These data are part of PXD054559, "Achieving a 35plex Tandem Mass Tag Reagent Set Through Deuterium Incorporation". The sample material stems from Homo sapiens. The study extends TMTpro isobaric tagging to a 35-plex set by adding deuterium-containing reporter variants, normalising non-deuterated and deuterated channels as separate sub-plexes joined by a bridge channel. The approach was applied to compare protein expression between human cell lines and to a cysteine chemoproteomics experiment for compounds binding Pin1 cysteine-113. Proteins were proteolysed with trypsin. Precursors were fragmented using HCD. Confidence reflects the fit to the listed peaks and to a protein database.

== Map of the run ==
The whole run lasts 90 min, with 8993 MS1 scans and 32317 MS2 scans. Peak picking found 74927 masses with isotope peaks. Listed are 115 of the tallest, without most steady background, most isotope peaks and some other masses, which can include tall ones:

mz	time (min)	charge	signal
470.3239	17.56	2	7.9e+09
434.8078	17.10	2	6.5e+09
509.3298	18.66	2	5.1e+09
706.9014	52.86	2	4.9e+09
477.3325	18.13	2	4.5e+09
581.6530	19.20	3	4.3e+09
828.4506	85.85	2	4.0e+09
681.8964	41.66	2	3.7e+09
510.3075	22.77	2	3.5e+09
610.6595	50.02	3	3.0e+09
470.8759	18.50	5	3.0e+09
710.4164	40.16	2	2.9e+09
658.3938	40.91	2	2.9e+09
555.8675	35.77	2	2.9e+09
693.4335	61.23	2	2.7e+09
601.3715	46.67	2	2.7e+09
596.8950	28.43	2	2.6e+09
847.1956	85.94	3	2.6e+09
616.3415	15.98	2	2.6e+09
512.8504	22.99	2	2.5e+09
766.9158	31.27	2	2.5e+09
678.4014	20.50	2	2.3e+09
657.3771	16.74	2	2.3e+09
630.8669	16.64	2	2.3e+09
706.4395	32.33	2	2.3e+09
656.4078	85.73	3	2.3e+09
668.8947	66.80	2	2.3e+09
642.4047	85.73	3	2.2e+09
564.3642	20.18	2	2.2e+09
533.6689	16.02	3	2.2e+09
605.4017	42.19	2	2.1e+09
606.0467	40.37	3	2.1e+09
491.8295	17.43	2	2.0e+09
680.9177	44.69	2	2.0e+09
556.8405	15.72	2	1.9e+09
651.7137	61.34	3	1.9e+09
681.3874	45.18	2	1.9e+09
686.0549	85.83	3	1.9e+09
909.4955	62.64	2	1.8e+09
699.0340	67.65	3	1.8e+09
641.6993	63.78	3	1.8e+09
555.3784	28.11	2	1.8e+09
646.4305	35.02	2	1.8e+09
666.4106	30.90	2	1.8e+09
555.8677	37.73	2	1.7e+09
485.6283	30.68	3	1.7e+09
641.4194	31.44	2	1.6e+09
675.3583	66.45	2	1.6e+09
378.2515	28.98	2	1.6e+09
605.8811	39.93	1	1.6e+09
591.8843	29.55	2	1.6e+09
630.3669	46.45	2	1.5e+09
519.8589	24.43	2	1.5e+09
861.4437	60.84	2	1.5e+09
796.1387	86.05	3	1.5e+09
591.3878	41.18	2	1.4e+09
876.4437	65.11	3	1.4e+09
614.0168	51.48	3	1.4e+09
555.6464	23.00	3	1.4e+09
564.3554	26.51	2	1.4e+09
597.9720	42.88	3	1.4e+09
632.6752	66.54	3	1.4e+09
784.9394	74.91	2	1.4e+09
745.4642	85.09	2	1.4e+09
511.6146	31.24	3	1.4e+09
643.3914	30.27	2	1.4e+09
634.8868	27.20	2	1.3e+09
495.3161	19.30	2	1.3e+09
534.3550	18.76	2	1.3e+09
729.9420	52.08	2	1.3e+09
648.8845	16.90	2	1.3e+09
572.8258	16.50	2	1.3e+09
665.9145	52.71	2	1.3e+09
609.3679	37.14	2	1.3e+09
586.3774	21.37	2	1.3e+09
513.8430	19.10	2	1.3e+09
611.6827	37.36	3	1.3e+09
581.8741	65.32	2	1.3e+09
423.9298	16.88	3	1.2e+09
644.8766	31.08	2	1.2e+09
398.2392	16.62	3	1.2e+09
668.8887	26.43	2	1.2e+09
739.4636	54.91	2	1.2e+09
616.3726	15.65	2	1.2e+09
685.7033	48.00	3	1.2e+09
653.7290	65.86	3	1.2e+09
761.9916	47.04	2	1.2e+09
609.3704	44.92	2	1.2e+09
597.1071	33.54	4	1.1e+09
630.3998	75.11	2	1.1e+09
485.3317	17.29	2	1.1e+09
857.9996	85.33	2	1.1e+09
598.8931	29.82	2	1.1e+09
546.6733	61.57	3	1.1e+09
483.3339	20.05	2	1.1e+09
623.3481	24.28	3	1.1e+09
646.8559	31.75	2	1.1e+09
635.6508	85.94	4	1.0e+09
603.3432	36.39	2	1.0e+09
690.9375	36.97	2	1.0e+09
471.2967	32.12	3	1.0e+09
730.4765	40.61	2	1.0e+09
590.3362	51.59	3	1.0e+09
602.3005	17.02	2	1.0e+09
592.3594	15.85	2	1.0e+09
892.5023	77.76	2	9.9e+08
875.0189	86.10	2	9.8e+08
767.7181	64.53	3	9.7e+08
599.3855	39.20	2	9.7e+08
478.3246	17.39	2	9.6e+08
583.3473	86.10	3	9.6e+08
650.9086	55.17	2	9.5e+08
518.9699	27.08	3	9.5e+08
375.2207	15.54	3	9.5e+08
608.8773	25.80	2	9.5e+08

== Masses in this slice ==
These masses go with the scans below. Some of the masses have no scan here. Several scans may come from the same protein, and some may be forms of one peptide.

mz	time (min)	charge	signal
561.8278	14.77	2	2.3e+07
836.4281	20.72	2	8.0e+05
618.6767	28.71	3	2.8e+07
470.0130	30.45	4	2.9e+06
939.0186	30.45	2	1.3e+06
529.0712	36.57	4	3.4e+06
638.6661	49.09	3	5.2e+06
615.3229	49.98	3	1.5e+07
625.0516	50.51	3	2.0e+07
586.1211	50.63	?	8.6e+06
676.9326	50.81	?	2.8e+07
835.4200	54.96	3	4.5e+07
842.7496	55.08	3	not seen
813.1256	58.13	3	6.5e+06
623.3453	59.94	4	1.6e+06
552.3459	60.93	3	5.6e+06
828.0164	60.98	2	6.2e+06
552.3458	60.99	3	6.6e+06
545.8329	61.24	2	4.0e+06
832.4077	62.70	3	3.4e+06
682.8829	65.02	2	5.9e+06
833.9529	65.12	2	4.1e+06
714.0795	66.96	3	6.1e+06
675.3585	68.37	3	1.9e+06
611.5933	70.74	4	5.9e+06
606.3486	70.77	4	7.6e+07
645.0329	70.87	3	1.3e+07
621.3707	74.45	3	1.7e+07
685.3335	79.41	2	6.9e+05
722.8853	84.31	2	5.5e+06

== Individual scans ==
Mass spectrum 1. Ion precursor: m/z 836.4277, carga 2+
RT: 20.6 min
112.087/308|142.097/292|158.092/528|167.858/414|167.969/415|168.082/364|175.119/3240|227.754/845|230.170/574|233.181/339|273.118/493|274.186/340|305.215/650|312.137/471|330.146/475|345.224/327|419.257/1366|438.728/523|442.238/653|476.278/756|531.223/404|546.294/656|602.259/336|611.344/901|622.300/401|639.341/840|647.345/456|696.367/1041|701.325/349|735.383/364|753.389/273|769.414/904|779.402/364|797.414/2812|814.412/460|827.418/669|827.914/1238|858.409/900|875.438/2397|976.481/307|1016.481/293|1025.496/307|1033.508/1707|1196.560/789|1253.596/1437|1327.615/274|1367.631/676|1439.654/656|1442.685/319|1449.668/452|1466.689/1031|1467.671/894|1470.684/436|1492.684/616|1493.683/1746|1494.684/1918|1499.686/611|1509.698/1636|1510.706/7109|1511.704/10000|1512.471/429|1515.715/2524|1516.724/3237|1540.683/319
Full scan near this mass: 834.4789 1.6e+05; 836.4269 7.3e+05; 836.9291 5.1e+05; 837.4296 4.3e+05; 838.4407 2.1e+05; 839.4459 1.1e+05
Annotated peaks:
  175.119 y1
  274.186 y2
  345.224 y3
  546.294 y5
  647.345 y6
  875.438 y8
  976.481 y9
  1033.508 y10
  1196.560 y11
  1253.596 y12
  419.257 b1
  476.278 b2
  639.341 b3
  696.367 b4
  797.414 b5
  1025.496 b7
  1327.615 b10
  158.092 y1-17
  442.238 y4-17
  858.409 y8-17
  1016.481 y10-17
  779.402 b5-18
  611.344 a3
  769.414 a5
  827.418 prec-18(2+)
  827.914 prec-17(2+)
  273.118 int. SNA
  312.137 int. TPM-18
  330.146 int. TPM
  531.223 int. PMTSN
  602.259 int. PMTSNA
  112.087 R-17 immonium
  305.215 intact tag
Best hit: [TMTpro]-NGYGTPMTSNAVR
ID confidence: 99%

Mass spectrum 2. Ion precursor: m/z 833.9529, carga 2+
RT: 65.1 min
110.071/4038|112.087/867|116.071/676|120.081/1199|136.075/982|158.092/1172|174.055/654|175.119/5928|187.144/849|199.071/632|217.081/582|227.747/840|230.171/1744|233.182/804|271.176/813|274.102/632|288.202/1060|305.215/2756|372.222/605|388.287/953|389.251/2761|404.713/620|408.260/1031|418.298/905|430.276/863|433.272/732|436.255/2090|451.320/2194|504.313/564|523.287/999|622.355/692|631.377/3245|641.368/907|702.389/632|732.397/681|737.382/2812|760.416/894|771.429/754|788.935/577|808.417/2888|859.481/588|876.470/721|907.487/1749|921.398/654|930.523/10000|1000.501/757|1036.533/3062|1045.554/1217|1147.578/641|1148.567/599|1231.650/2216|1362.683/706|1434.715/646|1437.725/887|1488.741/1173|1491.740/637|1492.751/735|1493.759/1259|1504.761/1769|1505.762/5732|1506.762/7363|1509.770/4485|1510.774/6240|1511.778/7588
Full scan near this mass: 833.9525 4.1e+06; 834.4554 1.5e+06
Annotated peaks:
  175.119 y1
  288.202 y2
  389.251 y3
  631.377 y5
  760.416 y6
  859.481 y7
  930.523 y8
  1045.554 y9
  1231.650 y11
  436.255 b1
  523.287 b2
  622.355 b3
  737.382 b4
  808.417 b5
  907.487 b6
  1036.533 b7
  158.092 y1-17
  271.176 y2-17
  372.222 y3-17
  408.260 a1
  112.087 R-17 immonium
  305.215 intact tag
Best hit: [TMTpro]-MSVDAVEIETLR
ID confidence: 99%

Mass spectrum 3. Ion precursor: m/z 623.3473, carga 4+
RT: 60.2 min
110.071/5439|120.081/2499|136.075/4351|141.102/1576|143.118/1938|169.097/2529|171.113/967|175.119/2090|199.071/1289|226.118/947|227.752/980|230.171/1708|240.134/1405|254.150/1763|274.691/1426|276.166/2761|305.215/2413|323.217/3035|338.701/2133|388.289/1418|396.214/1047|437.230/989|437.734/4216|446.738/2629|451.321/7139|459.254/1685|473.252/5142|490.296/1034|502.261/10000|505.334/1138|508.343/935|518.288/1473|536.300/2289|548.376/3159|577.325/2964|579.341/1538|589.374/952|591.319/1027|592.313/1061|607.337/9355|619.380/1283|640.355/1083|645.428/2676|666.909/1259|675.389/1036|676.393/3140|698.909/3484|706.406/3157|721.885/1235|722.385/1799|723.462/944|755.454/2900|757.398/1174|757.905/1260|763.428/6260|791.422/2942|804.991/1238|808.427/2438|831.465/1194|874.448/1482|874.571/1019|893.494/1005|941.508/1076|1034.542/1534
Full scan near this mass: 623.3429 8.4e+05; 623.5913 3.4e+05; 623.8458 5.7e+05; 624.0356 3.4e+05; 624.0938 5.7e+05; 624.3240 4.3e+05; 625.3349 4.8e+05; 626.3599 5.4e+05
Annotated peaks:
  175.119 y1
  276.166 y2
  502.261 y4
  640.355 y8(2+)
  721.885 y9(2+)
  757.398 y10(2+)
  536.300 b3
  607.337 b4
  706.406 b5
  763.428 b6
  518.288 b3-18
  579.341 a4
  136.075 Y immonium
  305.215 intact tag
  722.385 y9(2+) isotope
  757.905 y10(2+) isotope
Best hit: [TMTpro]-GSSAVGLTAYVMK[TMTpro]DPETR
ID confidence: 90%

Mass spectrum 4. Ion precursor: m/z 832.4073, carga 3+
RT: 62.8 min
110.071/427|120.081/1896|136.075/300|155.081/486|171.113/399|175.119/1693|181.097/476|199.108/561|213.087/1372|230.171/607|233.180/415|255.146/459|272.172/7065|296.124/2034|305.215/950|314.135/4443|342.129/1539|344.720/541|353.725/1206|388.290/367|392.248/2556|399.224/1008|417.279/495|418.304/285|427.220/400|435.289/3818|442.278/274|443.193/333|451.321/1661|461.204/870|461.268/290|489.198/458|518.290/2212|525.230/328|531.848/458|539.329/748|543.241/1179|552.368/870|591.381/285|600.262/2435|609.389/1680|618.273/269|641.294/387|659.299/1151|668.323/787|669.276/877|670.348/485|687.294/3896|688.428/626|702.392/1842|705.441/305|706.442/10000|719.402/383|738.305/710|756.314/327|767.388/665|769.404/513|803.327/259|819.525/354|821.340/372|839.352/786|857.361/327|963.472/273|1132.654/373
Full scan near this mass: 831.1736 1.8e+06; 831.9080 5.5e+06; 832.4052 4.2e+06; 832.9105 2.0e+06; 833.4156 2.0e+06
Annotated peaks:
  451.321 y1
  552.368 y2
  609.389 y3
  706.442 y4
  353.725 y4(2+)
  819.525 y5
  1132.654 y8
  392.248 b1
  543.241 b2
  600.262 b3
  687.294 b4
  591.381 y3-18
  688.428 y4-18
  344.720 y4-18(2+)
  525.230 b2-18
  756.314 b5-18
  857.361 b6-18
  659.299 a4
  155.081 int. PG
  171.113 int. TP-28
  181.097 int. TP-18
  199.108 int. TP
  213.087 int. PD
  296.124 int. TPD-18
  314.135 int. TPD
  342.129 int. PDE
  427.220 int. PTDI
  461.204 int. FPTD
  489.198 int. PDEF
  120.081 F immonium
  305.215 intact tag
Best hit: [TMTpro]-SC[Trioxidation]GSSTPDEFPTDIPGTK[TMTpro]
ID confidence: 90%

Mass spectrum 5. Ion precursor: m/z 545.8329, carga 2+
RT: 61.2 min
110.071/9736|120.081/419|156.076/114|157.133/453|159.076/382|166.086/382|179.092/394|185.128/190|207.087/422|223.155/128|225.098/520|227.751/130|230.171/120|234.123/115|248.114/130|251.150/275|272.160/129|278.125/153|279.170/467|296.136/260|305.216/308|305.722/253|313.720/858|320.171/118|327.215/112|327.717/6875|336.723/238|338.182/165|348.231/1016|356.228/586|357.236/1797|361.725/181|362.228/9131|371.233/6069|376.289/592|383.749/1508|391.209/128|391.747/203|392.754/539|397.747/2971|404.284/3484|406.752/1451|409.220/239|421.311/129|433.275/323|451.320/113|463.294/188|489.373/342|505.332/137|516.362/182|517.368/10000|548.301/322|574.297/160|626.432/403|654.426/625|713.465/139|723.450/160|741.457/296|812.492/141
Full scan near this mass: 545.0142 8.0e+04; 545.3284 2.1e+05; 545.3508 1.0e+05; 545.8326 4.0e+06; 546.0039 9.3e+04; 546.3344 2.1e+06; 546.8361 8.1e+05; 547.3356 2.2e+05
Annotated peaks:
  166.086 y1
  279.170 y2
  574.297 y5
  404.284 b1
  517.368 b2
  654.426 b3
  741.457 b4
  371.233 b4(2+)
  812.492 b5
  406.752 b5(2+)
  463.294 b6(2+)
  723.450 b4-18
  362.228 b4-18(2+)
  397.747 b5-18(2+)
  376.289 a1
  489.373 a2
  626.432 a3
  713.465 a4
  157.133 int. AL-28
  159.076 int. SA
  185.128 int. AL
  207.087 int. HS-18
  223.155 int. LH-28
  225.098 int. HS
  251.150 int. LH
  272.160 int. SAL
  278.125 int. HSA-18
  296.136 int. HSA
  320.171 int. LHS-18
  338.182 int. LHS
  409.220 int. LHSA
  110.071 H immonium
  120.081 F immonium
  305.216 intact tag
Best hit: [TMTpro]-VLHSALF
ID confidence: 95%

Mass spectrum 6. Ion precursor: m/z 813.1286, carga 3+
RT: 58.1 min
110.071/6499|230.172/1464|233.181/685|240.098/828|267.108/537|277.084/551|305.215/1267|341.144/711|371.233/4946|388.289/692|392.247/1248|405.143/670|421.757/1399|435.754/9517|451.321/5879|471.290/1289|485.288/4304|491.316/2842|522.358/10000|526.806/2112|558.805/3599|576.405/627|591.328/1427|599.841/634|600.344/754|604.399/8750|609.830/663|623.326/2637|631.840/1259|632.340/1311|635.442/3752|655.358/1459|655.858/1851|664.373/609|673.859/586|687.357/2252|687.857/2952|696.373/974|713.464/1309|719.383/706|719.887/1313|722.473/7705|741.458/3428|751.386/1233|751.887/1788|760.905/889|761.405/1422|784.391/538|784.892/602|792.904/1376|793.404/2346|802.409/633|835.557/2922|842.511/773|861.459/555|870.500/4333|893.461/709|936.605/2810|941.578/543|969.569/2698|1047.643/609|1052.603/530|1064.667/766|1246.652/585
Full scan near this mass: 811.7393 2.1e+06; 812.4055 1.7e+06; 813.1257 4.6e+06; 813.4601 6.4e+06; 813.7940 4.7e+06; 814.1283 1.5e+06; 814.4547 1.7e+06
Annotated peaks:
  451.321 y1
  522.358 y2
  635.442 y3
  722.473 y4
  835.557 y5
  936.605 y6
  1064.667 y7
  392.247 b1
  491.316 b2
  604.399 b3
  741.458 b4
  371.233 b4(2+)
  870.500 b5
  435.754 b5(2+)
  969.569 b6
  485.288 b6(2+)
  558.805 b7(2+)
  623.326 b8(2+)
  687.357 b9(2+)
  751.386 b10(2+)
  1047.643 y7-17
  1052.603 b7-64
  792.904 b11-18(2+)
  793.404 b11-17(2+)
  893.461 b13-17(2+)
  576.405 a3
  713.464 a4
  842.511 a5
  941.578 a6
  267.108 int. HE
  277.084 int. M[Oxidation]E
  405.143 int. M[Oxidation]EQ
  110.071 H immonium
  305.215 intact tag
  687.857 b9(2+) isotope
  751.887 b10(2+) isotope
Best hit: [TMTpro]-SVLHEVM[Oxidation]EQQTLSIAK[TMTpro]
ID confidence: 99%

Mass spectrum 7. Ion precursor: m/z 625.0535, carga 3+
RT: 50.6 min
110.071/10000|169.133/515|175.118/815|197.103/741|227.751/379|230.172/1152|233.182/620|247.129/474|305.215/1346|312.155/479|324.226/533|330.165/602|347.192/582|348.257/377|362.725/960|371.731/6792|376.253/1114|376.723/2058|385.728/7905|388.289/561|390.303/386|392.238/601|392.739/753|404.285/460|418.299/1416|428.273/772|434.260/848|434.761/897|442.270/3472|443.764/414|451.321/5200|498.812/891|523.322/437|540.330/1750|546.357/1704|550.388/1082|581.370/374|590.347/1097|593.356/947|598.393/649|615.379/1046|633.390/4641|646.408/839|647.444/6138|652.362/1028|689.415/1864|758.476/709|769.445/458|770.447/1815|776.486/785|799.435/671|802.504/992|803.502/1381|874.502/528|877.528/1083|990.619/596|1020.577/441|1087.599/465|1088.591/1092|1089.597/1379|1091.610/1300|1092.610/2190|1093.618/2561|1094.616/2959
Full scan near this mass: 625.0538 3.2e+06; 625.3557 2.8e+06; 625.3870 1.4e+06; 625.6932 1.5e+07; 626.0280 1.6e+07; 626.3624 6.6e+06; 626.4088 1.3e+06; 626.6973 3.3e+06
Annotated peaks:
  451.321 y1
  550.388 y2
  647.444 y3
  324.226 y3(2+)
  776.486 y4
  877.528 y5
  990.619 y6
  418.299 b1
  546.357 b2
  633.390 b3
  770.447 b4
  385.728 b4(2+)
  442.270 b5(2+)
  498.812 b6(2+)
  758.476 y4-18
  615.379 b3-18
  376.723 b4-18(2+)
  540.330 b7-18(2+)
  390.303 a1
  110.071 H immonium
  305.215 intact tag
Best hit: [TMTpro]-LQSHLLTEPVK[TMTpro]
ID confidence: 99%

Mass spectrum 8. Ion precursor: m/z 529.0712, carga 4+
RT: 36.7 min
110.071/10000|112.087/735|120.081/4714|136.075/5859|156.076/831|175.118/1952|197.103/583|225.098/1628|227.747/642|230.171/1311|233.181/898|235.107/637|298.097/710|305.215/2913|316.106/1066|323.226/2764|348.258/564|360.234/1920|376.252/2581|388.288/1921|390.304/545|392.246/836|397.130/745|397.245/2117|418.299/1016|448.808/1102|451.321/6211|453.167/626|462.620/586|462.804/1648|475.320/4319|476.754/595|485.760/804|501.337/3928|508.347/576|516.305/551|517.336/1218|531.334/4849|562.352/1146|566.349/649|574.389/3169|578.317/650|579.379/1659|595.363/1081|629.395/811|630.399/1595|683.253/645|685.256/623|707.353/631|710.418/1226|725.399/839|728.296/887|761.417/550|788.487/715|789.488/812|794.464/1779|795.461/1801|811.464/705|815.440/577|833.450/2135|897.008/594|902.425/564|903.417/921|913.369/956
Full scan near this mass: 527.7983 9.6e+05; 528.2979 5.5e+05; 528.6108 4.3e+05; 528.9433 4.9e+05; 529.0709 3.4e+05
Annotated peaks: none made
Best hit: no confident match

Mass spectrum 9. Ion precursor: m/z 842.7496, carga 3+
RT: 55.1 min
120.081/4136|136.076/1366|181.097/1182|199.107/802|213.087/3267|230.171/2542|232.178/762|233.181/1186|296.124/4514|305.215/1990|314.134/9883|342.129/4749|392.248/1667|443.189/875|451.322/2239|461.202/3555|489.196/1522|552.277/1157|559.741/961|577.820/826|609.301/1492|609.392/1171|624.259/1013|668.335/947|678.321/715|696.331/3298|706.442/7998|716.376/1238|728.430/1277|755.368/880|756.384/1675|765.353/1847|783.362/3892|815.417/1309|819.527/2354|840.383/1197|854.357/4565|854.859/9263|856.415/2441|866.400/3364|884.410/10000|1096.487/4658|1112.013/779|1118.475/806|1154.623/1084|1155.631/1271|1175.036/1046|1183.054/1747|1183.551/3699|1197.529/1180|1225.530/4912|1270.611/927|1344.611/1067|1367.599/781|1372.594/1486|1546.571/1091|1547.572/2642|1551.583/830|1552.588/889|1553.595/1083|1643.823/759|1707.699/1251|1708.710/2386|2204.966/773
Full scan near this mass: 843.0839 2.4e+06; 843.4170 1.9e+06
Compared with scan 4, the neutral mass is about 31.03 Da heavier. Shared peaks include that scan's b1, y1, y3, y4 and y5.
Annotated peaks:
  451.322 y1
  609.392 y3
  706.442 y4
  819.527 y5
  1154.623 y8
  577.820 y8(2+)
  392.248 b1
  552.277 b2
  609.301 b3
  696.331 b4
  783.362 b5
  884.410 b6
  1096.487 b8
  1225.530 b9
  1372.594 b10
  1707.699 b13
  678.321 b4-18
  765.353 b5-18
  866.400 b6-18
  668.335 a4
  755.368 a5
  856.415 a6
  1344.611 a10
  181.097 int. TP-18
  199.107 int. TP
  213.087 int. PD
  296.124 int. TPD-18
  314.134 int. TPD
  342.129 int. PDE
  489.196 int. PDEF
  120.081 F immonium
  305.215 intact tag
  1155.631 y8 isotope
  1708.710 b13 isotope
Best hit: [TMTpro]-SC[Carbamidomethyl]GSSTPDEFPTDIPGTK[TMTpro] with a sodium ion in place of a proton (+21.982 Da) (unlocalised)
ID confidence: 90%

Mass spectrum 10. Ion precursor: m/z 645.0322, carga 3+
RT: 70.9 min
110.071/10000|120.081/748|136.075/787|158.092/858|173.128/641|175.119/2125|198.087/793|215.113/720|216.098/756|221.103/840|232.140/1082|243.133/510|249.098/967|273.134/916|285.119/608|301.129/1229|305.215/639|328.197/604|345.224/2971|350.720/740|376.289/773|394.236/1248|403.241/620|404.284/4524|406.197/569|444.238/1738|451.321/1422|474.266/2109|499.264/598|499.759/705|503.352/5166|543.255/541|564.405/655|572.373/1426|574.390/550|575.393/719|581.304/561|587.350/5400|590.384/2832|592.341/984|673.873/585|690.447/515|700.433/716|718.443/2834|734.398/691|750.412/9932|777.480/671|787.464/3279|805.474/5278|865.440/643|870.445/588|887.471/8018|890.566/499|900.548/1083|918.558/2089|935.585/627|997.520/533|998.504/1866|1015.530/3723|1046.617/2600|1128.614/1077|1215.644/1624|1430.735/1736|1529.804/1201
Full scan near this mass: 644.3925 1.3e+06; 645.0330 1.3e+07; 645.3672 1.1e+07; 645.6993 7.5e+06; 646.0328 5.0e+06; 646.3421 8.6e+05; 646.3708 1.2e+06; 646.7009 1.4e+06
Annotated peaks:
  175.119 y1
  232.140 y2
  345.224 y3
  474.266 y4
  587.350 y5
  750.412 y6
  887.471 y7
  444.238 y7(2+)
  1015.530 y8
  1128.614 y9
  1215.644 y10
  1430.735 y12
  1529.804 y13
  404.284 b1
  503.352 b2
  590.384 b3
  718.443 b4
  805.474 b5
  918.558 b6
  1046.617 b7
  592.341 b8(2+)
  673.873 b9(2+)
  158.092 y1-17
  215.113 y2-17
  328.197 y3-17
  870.445 y7-17
  997.520 y8-18
  998.504 y8-17
  499.264 y8-18(2+)
  499.759 y8-17(2+)
  572.373 b3-18
  700.433 b4-18
  787.464 b5-18
  900.548 b6-18
  376.289 a1
  690.447 a4
  777.480 a5
  890.566 a6
  198.087 int. SQ-18
  216.098 int. SQ
  243.133 int. LE
  273.134 int. HY-28
  301.129 int. HY
  406.197 int. YLE
  543.255 int. HYLE
  110.071 H immonium
  136.075 Y immonium
  305.215 intact tag
Best hit: [TMTpro]-VVSQSLQHYLELGR
ID confidence: 99%

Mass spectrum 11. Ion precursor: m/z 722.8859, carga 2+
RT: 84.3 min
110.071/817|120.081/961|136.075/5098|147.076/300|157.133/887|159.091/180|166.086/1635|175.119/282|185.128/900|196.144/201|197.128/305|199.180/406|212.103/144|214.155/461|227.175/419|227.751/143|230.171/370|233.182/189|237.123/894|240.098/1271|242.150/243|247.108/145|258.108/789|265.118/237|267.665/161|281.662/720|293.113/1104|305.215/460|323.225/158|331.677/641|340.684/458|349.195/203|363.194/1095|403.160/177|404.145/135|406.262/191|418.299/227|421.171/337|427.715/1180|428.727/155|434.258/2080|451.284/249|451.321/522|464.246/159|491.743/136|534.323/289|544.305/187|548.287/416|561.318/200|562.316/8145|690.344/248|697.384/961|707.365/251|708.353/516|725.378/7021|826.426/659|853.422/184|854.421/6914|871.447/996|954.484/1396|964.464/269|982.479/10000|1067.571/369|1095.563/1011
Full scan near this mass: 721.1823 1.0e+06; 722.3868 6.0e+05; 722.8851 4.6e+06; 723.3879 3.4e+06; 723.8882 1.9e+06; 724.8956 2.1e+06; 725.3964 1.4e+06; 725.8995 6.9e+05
Annotated peaks:
  166.086 y1
  237.123 y2
  434.258 b1
  562.316 b2
  725.378 b3
  854.421 b4
  982.479 b5
  1095.563 b6
  544.305 b2-18
  707.365 b3-18
  708.353 b3-17
  964.464 b5-18
  406.262 a1
  534.323 a2
  697.384 a3
  826.426 a4
  954.484 a5
  1067.571 a6
  157.133 int. LA-28
  185.128 int. LA
  199.180 int. IL-28
  214.155 int. QI-28
  227.175 int. IL
  240.098 int. EQ-18
  242.150 int. QI
  258.108 int. EQ
  265.118 int. YE-28
  293.113 int. YE
  403.160 int. QYE-18
  421.171 int. QYE
  120.081 F immonium
  136.075 Y immonium
  305.215 intact tag
Best hit: [TMTpro]-EQYEQILAF
ID confidence: 99%

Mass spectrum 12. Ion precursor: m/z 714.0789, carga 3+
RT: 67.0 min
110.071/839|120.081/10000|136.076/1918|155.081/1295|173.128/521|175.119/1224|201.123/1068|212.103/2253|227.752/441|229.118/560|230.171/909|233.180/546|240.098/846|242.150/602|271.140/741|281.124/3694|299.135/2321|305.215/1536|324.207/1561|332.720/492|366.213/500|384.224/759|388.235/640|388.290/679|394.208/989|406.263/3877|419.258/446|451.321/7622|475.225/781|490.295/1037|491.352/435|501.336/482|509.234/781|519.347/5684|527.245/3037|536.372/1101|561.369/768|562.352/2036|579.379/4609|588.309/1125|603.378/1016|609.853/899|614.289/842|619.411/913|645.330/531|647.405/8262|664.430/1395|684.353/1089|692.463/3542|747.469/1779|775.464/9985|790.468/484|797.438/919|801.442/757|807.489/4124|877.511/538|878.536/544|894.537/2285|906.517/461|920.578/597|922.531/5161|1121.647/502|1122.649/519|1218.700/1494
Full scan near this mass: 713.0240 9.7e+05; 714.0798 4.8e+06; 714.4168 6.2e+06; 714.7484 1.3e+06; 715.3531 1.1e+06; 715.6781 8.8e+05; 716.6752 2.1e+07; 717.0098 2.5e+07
Annotated peaks:
  451.321 y1
  579.379 y2
  692.463 y3
  807.489 y4
  920.578 y5
  1121.647 y8
  1218.700 y9
  609.853 y9(2+)
  406.263 b1
  519.347 b2
  647.405 b3
  775.464 b4
  922.531 b5
  561.369 y2-18
  562.352 y2-17
  790.468 y4-17
  501.336 b2-18
  491.352 a2
  619.411 a3
  747.469 a4
  894.537 a5
  155.081 int. PG
  173.128 int. SI-28
  201.123 int. SI
  212.103 int. PGG
  229.118 int. ID
  242.150 int. LQ
  299.135 int. PGGS
  527.245 int. PGGSID
  120.081 F immonium
  305.215 intact tag
  1122.649 y8 isotope
Best hit: [TMTpro]-TLQQFPGGSIDLQK[TMTpro]
ID confidence: 99%

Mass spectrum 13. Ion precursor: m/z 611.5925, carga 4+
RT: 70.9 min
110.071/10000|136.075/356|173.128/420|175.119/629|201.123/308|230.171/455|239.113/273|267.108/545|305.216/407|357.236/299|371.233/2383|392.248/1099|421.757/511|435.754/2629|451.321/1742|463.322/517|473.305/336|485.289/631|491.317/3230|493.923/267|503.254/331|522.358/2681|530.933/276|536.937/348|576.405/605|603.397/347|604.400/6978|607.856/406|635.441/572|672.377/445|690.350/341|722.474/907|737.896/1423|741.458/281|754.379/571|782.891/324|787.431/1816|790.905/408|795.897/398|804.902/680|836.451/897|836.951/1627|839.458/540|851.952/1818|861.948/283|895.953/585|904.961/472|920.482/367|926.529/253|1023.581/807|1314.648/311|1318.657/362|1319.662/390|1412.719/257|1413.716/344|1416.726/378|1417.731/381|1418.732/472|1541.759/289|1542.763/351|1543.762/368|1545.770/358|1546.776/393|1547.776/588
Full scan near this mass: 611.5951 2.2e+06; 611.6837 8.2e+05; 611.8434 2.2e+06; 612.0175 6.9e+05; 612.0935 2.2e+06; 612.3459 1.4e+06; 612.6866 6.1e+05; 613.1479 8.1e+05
Relative to scan 6, this peptide measures about 5.98 Da heavier. The peaks in common include scan 6's b4, b4(2+), b5(2+), b6(2+), y1, y2, y3 and y4. Shifted by that mass, divided by the ion's charge: that scan's b9(2+) to 690.350, b10(2+) to 754.379.
Annotated peaks:
  451.321 y1
  522.358 y2
  635.441 y3
  722.474 y4
  672.377 y9(2+)
  737.896 y10(2+)
  787.431 y11(2+)
  851.952 y12(2+)
  920.482 y13(2+)
  392.248 b1
  491.317 b2
  604.400 b3
  741.458 b4
  371.233 b4(2+)
  435.754 b5(2+)
  485.289 b6(2+)
  690.350 b9(2+)
  754.379 b10(2+)
  804.902 b11(2+)
  904.961 b13(2+)
  473.305 b2-18
  795.897 b11-18(2+)
  895.953 b13-18(2+)
  463.322 a2
  576.405 a3
  173.128 int. LS-28
  201.123 int. LS
  239.113 int. HE-28
  267.108 int. HE
  110.071 H immonium
  305.216 intact tag
Best hit: [TMTpro]-SVLHEVMEQQTLSIAK[TMTpro] plus a sodium ion in place of a proton (+21.982 Da), site not determined
ID confidence: 90%

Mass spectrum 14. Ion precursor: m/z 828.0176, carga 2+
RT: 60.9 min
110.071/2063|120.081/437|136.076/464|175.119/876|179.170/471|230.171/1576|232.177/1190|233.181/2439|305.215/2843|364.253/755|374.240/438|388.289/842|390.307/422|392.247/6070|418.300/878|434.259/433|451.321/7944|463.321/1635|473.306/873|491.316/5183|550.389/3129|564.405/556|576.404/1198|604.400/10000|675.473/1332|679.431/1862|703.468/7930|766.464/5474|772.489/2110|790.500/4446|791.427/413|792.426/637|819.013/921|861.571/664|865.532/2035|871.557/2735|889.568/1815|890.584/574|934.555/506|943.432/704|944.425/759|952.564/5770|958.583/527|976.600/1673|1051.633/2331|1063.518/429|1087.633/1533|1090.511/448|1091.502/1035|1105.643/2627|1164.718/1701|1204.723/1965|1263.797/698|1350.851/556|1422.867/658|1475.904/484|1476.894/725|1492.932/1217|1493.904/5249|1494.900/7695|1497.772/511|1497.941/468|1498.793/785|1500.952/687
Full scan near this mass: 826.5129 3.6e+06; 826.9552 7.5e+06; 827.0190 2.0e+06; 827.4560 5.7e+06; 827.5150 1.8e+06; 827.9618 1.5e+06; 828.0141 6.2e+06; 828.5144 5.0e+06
Annotated peaks:
  451.321 y1
  550.389 y2
  679.431 y3
  766.464 y4
  865.532 y5
  952.564 y6
  1051.633 y7
  1164.718 y8
  1263.797 y9
  392.247 b1
  491.316 b2
  604.400 b3
  703.468 b4
  790.500 b5
  889.568 b6
  976.600 b7
  1105.643 b8
  1204.723 b9
  934.555 y6-18
  473.306 b2-18
  772.489 b5-18
  871.557 b6-18
  958.583 b7-18
  1087.633 b8-18
  364.253 a1
  463.321 a2
  576.404 a3
  675.473 a4
  861.571 a6
  819.013 prec-18(2+)
  305.215 intact tag
Best hit: [TMTpro]-SVLVSVSEVK[TMTpro]
ID confidence: 99%

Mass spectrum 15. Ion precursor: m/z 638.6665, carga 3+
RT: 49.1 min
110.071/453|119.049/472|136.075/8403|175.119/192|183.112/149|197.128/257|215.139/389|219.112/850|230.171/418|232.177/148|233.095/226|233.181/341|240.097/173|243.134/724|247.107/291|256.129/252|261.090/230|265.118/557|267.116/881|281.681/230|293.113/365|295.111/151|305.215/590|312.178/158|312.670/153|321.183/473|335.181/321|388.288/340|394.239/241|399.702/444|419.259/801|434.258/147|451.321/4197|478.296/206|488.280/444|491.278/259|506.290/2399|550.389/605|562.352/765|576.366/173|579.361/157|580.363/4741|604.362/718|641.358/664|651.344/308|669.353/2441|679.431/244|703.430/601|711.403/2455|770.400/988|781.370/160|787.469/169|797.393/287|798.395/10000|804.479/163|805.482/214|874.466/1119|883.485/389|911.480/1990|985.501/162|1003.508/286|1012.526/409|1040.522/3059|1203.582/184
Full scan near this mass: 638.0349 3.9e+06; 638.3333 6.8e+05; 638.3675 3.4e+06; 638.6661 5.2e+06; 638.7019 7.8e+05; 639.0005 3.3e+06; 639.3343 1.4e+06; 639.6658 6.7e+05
Annotated peaks:
  451.321 y1
  580.363 y2
  711.403 y3
  874.466 y4
  1003.508 y5
  419.259 b1
  506.290 b2
  669.353 b3
  798.395 b4
  911.480 b5
  1040.522 b6
  1203.582 b7
  562.352 y2-18
  281.681 y2-18(2+)
  985.501 y5-18
  488.280 b2-18
  651.344 b3-18
  781.370 b4-17
  478.296 a2
  641.358 a3
  770.400 a4
  883.485 a5
  1012.526 a6
  215.139 int. EI-28
  233.095 int. ME-28
  243.134 int. EI
  261.090 int. ME
  265.118 int. YE-28
  267.116 int. YM-28
  293.113 int. YE
  295.111 int. YM
  136.075 Y immonium
  305.215 intact tag
Best hit: [TMTpro]-NSYEIEYMEK[TMTpro]
ID confidence: 99%

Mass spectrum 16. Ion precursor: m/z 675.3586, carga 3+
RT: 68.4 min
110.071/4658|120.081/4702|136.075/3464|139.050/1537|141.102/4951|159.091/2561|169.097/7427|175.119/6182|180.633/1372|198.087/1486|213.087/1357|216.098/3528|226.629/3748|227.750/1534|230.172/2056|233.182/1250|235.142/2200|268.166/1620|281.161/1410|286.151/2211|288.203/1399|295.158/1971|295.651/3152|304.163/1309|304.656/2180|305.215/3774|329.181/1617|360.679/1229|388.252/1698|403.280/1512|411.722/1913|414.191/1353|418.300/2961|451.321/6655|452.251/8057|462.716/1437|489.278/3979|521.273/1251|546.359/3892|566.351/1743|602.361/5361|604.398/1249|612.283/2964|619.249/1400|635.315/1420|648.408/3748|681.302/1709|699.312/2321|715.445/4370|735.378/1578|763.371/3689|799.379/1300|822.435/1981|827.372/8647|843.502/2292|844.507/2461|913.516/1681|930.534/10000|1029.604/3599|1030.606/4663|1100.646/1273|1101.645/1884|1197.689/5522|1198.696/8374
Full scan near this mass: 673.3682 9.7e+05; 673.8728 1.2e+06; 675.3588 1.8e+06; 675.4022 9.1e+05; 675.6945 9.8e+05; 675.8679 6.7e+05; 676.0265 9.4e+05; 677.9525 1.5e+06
Annotated peaks:
  175.119 y1
  288.203 y2
  489.278 y4
  602.361 y5
  715.445 y6
  843.502 y7
  930.534 y8
  1029.604 y9
  1100.646 y10
  1197.689 y11
  452.251 b1
  612.283 b2
  699.312 b3
  827.372 b4
  913.516 y8-17
  635.315 b3-64
  681.302 b3-18
  763.371 b4-64
  799.379 a4
  268.166 int. PAV
  329.181 int. SQL
  305.215 intact tag
  844.507 y7 isotope
Best hit: [TMTpro]-M[Oxidation]C[Carbamidomethyl]SQPAVSQLLSNIR
ID confidence: 99%

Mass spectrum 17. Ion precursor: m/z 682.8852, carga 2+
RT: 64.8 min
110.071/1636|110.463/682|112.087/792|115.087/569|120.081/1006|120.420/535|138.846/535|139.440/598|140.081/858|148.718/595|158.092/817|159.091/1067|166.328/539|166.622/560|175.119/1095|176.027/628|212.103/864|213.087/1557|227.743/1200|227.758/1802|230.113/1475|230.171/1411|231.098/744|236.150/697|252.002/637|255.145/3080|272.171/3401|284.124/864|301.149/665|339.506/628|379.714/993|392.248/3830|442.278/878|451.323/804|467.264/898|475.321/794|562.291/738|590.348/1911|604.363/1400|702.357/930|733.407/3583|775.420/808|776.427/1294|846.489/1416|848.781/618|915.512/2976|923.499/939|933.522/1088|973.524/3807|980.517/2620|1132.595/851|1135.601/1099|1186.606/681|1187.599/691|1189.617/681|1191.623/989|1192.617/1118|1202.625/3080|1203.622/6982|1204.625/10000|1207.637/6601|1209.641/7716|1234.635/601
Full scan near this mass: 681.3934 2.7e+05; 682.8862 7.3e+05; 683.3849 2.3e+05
Annotated peaks:
  175.119 y1
  272.171 y2
  442.278 y4
  775.420 y6
  973.524 y8
  392.248 b1
  590.348 b3
  776.427 b4
  923.499 b5
  980.517 b6
  158.092 y1-17
  255.145 y2-17
  702.357 int. PTWFGI
  112.087 R-17 immonium
  120.081 F immonium
  159.091 W immonium
Best hit: [TMTpro]-SPTWFGIPR
ID confidence: 99%

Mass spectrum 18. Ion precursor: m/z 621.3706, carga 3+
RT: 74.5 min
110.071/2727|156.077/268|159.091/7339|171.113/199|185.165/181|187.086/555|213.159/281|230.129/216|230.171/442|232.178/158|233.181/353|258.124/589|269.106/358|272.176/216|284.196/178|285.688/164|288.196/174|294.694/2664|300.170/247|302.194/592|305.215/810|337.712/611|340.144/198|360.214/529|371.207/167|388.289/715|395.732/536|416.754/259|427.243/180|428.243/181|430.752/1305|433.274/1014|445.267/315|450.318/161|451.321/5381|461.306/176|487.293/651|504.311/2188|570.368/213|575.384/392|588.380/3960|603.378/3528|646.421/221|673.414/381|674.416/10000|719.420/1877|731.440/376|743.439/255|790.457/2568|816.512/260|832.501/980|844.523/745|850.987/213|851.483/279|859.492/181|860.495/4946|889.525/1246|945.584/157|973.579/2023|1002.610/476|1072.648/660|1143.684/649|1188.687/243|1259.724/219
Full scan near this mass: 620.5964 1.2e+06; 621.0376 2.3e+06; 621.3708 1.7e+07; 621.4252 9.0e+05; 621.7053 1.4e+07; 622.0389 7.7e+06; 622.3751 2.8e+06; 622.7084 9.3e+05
Annotated peaks:
  451.321 y1
  588.380 y2
  294.694 y2(2+)
  719.420 y3
  360.214 y3(2+)
  790.457 y4
  395.732 y4(2+)
  889.525 y5
  445.267 y5(2+)
  1002.610 y6
  1188.687 y7
  1259.724 y8
  433.274 b1
  504.311 b2
  603.378 b3
  674.416 b4
  860.495 b5
  973.579 b6
  1072.648 b7
  1143.684 b8
  570.368 y2-18
  575.384 a3
  646.421 a4
  832.501 a5
  945.584 a6
  171.113 int. AV
  185.165 int. LV-28
  213.159 int. LV
  230.129 int. AW-28
  258.124 int. AW
  269.106 int. MH
  272.176 int. WL-28
  284.196 int. LVA
  300.170 int. WL
  340.144 int. AMH
  371.207 int. AWL
  110.071 H immonium
  159.091 W immonium
  305.215 intact tag
Best hit: [TMTpro]-QAVAWLVAMHK[TMTpro]
ID confidence: 99%

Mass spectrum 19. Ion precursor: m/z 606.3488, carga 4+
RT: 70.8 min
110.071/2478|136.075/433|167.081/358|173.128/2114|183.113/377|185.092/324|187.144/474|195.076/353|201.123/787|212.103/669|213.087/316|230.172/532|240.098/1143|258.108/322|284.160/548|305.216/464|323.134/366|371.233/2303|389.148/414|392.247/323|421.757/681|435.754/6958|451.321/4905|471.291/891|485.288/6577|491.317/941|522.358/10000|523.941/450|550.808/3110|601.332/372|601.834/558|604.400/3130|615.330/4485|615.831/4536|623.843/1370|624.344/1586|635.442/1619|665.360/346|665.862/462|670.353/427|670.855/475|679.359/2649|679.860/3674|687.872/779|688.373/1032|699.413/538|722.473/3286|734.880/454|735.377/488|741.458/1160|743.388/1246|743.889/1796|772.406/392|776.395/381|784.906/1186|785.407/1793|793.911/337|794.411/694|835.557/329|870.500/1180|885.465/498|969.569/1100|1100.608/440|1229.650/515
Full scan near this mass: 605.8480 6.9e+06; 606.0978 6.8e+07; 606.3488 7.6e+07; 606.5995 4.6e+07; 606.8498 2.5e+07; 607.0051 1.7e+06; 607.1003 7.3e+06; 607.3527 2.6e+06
Annotated peaks:
  451.321 y1
  522.358 y2
  635.442 y3
  722.473 y4
  835.557 y5
  392.247 b1
  491.317 b2
  604.400 b3
  741.458 b4
  371.233 b4(2+)
  870.500 b5
  435.754 b5(2+)
  969.569 b6
  485.288 b6(2+)
  1100.608 b7
  550.808 b7(2+)
  1229.650 b8
  615.330 b8(2+)
  679.359 b9(2+)
  743.388 b10(2+)
  793.911 b11(2+)
  670.353 b9-18(2+)
  734.880 b10-17(2+)
  784.906 b11-18(2+)
  885.465 b13-17(2+)
  173.128 int. LS-28
  183.113 int. LS-18
  201.123 int. LS
  240.098 int. EQ-18
  258.108 int. EQ
  389.148 int. MEQ
  110.071 H immonium
  305.216 intact tag
  615.831 b8(2+) isotope
  670.855 b9-18(2+) isotope
  679.860 b9(2+) isotope
  735.377 b10-17(2+) isotope
  743.889 b10(2+) isotope
  785.407 b11-18(2+) isotope
  794.411 b11(2+) isotope
Best hit: [TMTpro]-SVLHEVMEQQTLSIAK[TMTpro] with an M+1 precursor
ID confidence: 99%

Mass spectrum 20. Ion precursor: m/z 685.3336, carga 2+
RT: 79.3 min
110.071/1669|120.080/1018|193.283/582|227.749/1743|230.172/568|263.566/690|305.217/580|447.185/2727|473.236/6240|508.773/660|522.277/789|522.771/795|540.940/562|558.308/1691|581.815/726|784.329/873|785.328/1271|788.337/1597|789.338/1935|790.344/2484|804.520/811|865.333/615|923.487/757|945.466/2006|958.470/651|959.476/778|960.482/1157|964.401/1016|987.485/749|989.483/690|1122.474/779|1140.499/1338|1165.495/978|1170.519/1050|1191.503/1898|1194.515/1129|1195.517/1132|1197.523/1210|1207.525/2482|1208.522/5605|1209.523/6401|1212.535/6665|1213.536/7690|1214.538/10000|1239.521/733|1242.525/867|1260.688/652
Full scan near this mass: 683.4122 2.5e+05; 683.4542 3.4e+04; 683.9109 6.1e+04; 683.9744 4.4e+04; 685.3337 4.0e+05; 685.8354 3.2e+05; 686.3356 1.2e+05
Annotated peaks: none made
Best hit: not identified

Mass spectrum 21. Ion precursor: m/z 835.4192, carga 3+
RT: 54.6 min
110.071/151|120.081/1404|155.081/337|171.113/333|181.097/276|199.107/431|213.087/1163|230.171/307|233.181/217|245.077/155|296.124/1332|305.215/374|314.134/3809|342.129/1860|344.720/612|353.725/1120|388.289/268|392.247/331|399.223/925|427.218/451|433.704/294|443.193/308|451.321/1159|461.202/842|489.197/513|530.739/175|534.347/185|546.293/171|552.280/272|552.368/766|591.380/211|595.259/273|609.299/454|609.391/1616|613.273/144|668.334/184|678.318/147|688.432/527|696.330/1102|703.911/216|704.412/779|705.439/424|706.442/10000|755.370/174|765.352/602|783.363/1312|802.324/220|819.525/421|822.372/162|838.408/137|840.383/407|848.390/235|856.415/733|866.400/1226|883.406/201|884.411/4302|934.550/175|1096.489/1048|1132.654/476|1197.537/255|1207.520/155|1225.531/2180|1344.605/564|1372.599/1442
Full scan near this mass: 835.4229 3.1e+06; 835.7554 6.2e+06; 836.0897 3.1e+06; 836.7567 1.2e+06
Relative to scan 4, this peptide measures about 9.04 Da heavier. The peaks in common include scan 4's b1, y1, y2, y3, y4, y4(2+), y5 and y8. Shifted by that mass: scan 4's b2 to 552.280, b3 to 609.299, b4 to 696.330.
Annotated peaks:
  451.321 y1
  552.368 y2
  609.391 y3
  706.442 y4
  353.725 y4(2+)
  819.525 y5
  934.550 y6
  1132.654 y8
  392.247 b1
  552.280 b2
  609.299 b3
  696.330 b4
  783.363 b5
  884.411 b6
  1096.489 b8
  1225.531 b9
  1372.599 b10
  591.380 y3-18
  688.432 y4-18
  344.720 y4-18(2+)
  678.318 b4-18
  765.352 b5-18
  866.400 b6-18
  1207.520 b9-18
  668.334 a4
  755.370 a5
  856.415 a6
  1197.537 a9
  1344.605 a10
  155.081 int. PG
  171.113 int. TP-28
  181.097 int. TP-18
  199.107 int. TP
  213.087 int. PD
  245.077 int. DE
  296.124 int. TPD-18
  314.134 int. TPD
  342.129 int. PDE
  427.218 int. PTDI
  461.202 int. FPTD
  489.197 int. PDEF
  120.081 F immonium
  305.215 intact tag
Best hit: [TMTpro]-SC[Carbamidomethyl]GSSTPDEFPTDIPGTK[TMTpro]
ID confidence: 99%

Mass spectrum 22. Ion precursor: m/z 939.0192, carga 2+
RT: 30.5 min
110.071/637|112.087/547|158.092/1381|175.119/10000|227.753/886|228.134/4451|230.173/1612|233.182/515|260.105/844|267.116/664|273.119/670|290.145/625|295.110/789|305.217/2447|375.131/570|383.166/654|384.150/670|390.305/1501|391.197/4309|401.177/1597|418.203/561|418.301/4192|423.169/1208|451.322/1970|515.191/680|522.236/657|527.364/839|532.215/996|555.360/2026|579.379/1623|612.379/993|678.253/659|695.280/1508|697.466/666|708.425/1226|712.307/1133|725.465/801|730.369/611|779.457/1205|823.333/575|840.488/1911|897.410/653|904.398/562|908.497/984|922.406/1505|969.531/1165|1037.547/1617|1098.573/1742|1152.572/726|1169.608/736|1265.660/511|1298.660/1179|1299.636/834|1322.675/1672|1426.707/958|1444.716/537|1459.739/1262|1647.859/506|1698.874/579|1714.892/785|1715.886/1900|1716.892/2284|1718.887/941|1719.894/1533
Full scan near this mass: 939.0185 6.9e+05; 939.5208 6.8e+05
Annotated peaks:
  451.322 y1
  579.379 y2
  708.425 y3
  779.457 y4
  908.497 y5
  1037.547 y6
  1152.572 y7
  1265.660 y8
  1322.675 y9
  1459.739 y10
  730.369 y10(2+)
  418.301 b1
  555.360 b2
  612.379 b3
  725.465 b4
  840.488 b5
  969.531 b6
  1098.573 b7
  1169.608 b8
  1298.660 b9
  1426.707 b10
  390.305 a1
  527.364 a2
  697.466 a4
  110.071 H immonium
  305.217 intact tag
Best hit: [TMTpro]-LHGLDEEAEQK[TMTpro]
ID confidence: 99%

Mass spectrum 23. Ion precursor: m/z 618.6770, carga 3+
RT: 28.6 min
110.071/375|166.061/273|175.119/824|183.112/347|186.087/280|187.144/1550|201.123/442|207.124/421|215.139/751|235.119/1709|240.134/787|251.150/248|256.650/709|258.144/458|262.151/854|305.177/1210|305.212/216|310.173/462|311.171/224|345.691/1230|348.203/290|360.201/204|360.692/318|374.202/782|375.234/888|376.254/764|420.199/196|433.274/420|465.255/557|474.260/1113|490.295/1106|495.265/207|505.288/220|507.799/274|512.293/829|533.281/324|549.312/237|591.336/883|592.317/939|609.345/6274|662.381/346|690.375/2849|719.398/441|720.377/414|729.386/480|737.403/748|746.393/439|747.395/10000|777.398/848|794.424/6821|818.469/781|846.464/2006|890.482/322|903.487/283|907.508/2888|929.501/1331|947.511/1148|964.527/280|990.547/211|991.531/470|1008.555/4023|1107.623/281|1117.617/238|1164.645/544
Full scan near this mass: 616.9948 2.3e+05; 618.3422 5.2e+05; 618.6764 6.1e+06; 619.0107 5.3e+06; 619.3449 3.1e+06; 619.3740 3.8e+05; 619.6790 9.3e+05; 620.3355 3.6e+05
Annotated peaks:
  175.119 y1
  262.151 y2
  375.234 y3
  512.293 y4
  256.650 y4(2+)
  609.345 y5
  305.177 y5(2+)
  737.403 y6
  794.424 y7
  907.508 y8
  1008.555 y9
  1107.623 y10
  1164.645 y11
  376.254 b1
  433.274 b2
  490.295 b3
  690.375 b5
  747.395 b6
  846.464 b7
  947.511 b8
  1117.617 b10
  495.265 y4-17
  591.336 y5-18
  592.317 y5-17
  719.398 y6-18
  720.377 y6-17
  360.201 y6-18(2+)
  360.692 y6-17(2+)
  777.398 y7-17
  890.482 y8-17
  990.547 y9-18
  991.531 y9-17
  729.386 b6-18
  929.501 b8-18
  662.381 a5
  818.469 a7
  183.112 int. VT-18
  186.087 int. GQ
  187.144 int. TL-28
  201.123 int. VT
  207.124 int. PH-28
  215.139 int. TL
  235.119 int. PH
  240.134 int. GVT-18
  251.150 int. HL
  258.144 int. GVT
  348.203 int. PHL
  420.199 int. GQPH
  110.071 H immonium
  305.212 intact tag
Best hit: [TMTpro]-AGGEAGVTLGQPHLSR
ID confidence: 99%

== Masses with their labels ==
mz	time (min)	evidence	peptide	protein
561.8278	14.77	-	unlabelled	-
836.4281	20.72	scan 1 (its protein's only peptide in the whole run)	[TMTpro]-NGYGTPMTSNAVR	F11R (rests on one peptide)
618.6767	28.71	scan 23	[TMTpro]-AGGEAGVTLGQPHLSR	EIF2S3 (or a close relative)
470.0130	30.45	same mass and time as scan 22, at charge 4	[TMTpro]-LHGLDEEAEQK[TMTpro]	MCM4
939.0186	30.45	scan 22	[TMTpro]-LHGLDEEAEQK[TMTpro]	MCM4
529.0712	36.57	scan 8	unlabelled	-
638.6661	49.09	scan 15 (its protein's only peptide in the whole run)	[TMTpro]-NSYEIEYMEK[TMTpro]	TACC2 (rests on one peptide)
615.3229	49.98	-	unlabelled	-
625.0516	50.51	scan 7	[TMTpro]-LQSHLLTEPVK[TMTpro]	TRIM16
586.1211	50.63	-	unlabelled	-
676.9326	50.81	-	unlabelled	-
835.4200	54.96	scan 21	[TMTpro]-SC[Carbamidomethyl]GSSTPDEFPTDIPGTK[TMTpro]	EIF2S3
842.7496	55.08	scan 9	[TMTpro]-SC[Carbamidomethyl]GSSTPDEFPTDIPGTK[TMTpro] with a sodium ion in place of a proton (+21.982 Da) (unlocalised)	EIF2S3
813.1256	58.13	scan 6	[TMTpro]-SVLHEVM[Oxidation]EQQTLSIAK[TMTpro]	MCM4
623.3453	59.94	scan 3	[TMTpro]-GSSAVGLTAYVMK[TMTpro]DPETR	MCM4
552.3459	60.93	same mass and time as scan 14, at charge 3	[TMTpro]-SVLVSVSEVK[TMTpro]	TRIM16
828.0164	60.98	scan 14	[TMTpro]-SVLVSVSEVK[TMTpro]	TRIM16
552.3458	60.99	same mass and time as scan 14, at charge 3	[TMTpro]-SVLVSVSEVK[TMTpro]	TRIM16
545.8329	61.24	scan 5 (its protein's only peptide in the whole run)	[TMTpro]-VLHSALF	GLMN (rests on one peptide)
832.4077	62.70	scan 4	[TMTpro]-SC[Trioxidation]GSSTPDEFPTDIPGTK[TMTpro]	EIF2S3
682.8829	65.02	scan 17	[TMTpro]-SPTWFGIPR	GTF2I
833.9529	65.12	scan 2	[TMTpro]-MSVDAVEIETLR	GTF2I
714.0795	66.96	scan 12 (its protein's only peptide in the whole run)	[TMTpro]-TLQQFPGGSIDLQK[TMTpro]	ECHDC1 (rests on one peptide)
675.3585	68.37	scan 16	[TMTpro]-M[Oxidation]C[Carbamidomethyl]SQPAVSQLLSNIR	UBE4B
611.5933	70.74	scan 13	[TMTpro]-SVLHEVMEQQTLSIAK[TMTpro] plus a sodium ion in place of a proton (+21.982 Da), site not determined	MCM4
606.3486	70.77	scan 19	[TMTpro]-SVLHEVMEQQTLSIAK[TMTpro] with an M+1 precursor	MCM4
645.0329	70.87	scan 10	[TMTpro]-VVSQSLQHYLELGR	UBE4B
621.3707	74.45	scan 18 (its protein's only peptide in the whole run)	[TMTpro]-QAVAWLVAMHK[TMTpro]	ZFYVE21 (rests on one peptide)
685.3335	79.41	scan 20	unlabelled	-
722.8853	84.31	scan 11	[TMTpro]-EQYEQILAF	EIF2S3 (or a close relative)

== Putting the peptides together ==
- Scans 2 and 17: 2 peptides of General transcription factor II-I (GTF2I, P78347). These scans cover residues 102-113 and 620-628 of its 998 residues.
- Scans 3, 6, 13, 19 and 22: 3 peptides of DNA replication licensing factor MCM4 (MCM4, P33991). These scans cover residues 429-439, 537-554 and 585-600 of its 863 residues.
- Scans 4, 9, 11, 21 and 23: 3 peptides of Eukaryotic translation initiation factor 2 subunit 3 (EIF2S3, P41091). These scans cover residues 2-17, 104-121 and 202-210 of its 472 residues. 2 of the peptides could also come from a close relative.
- Scans 7 and 14: 2 peptides of Tripartite motif-containing protein 16 (TRIM16, O95361). These scans cover residues 114-124 and 203-212 of its 564 residues.
- Scans 10 and 16: 2 peptides of Ubiquitin conjugation factor E4 B (UBE4B, O95155). These scans cover residues 447-461 and 624-637 of its 1302 residues.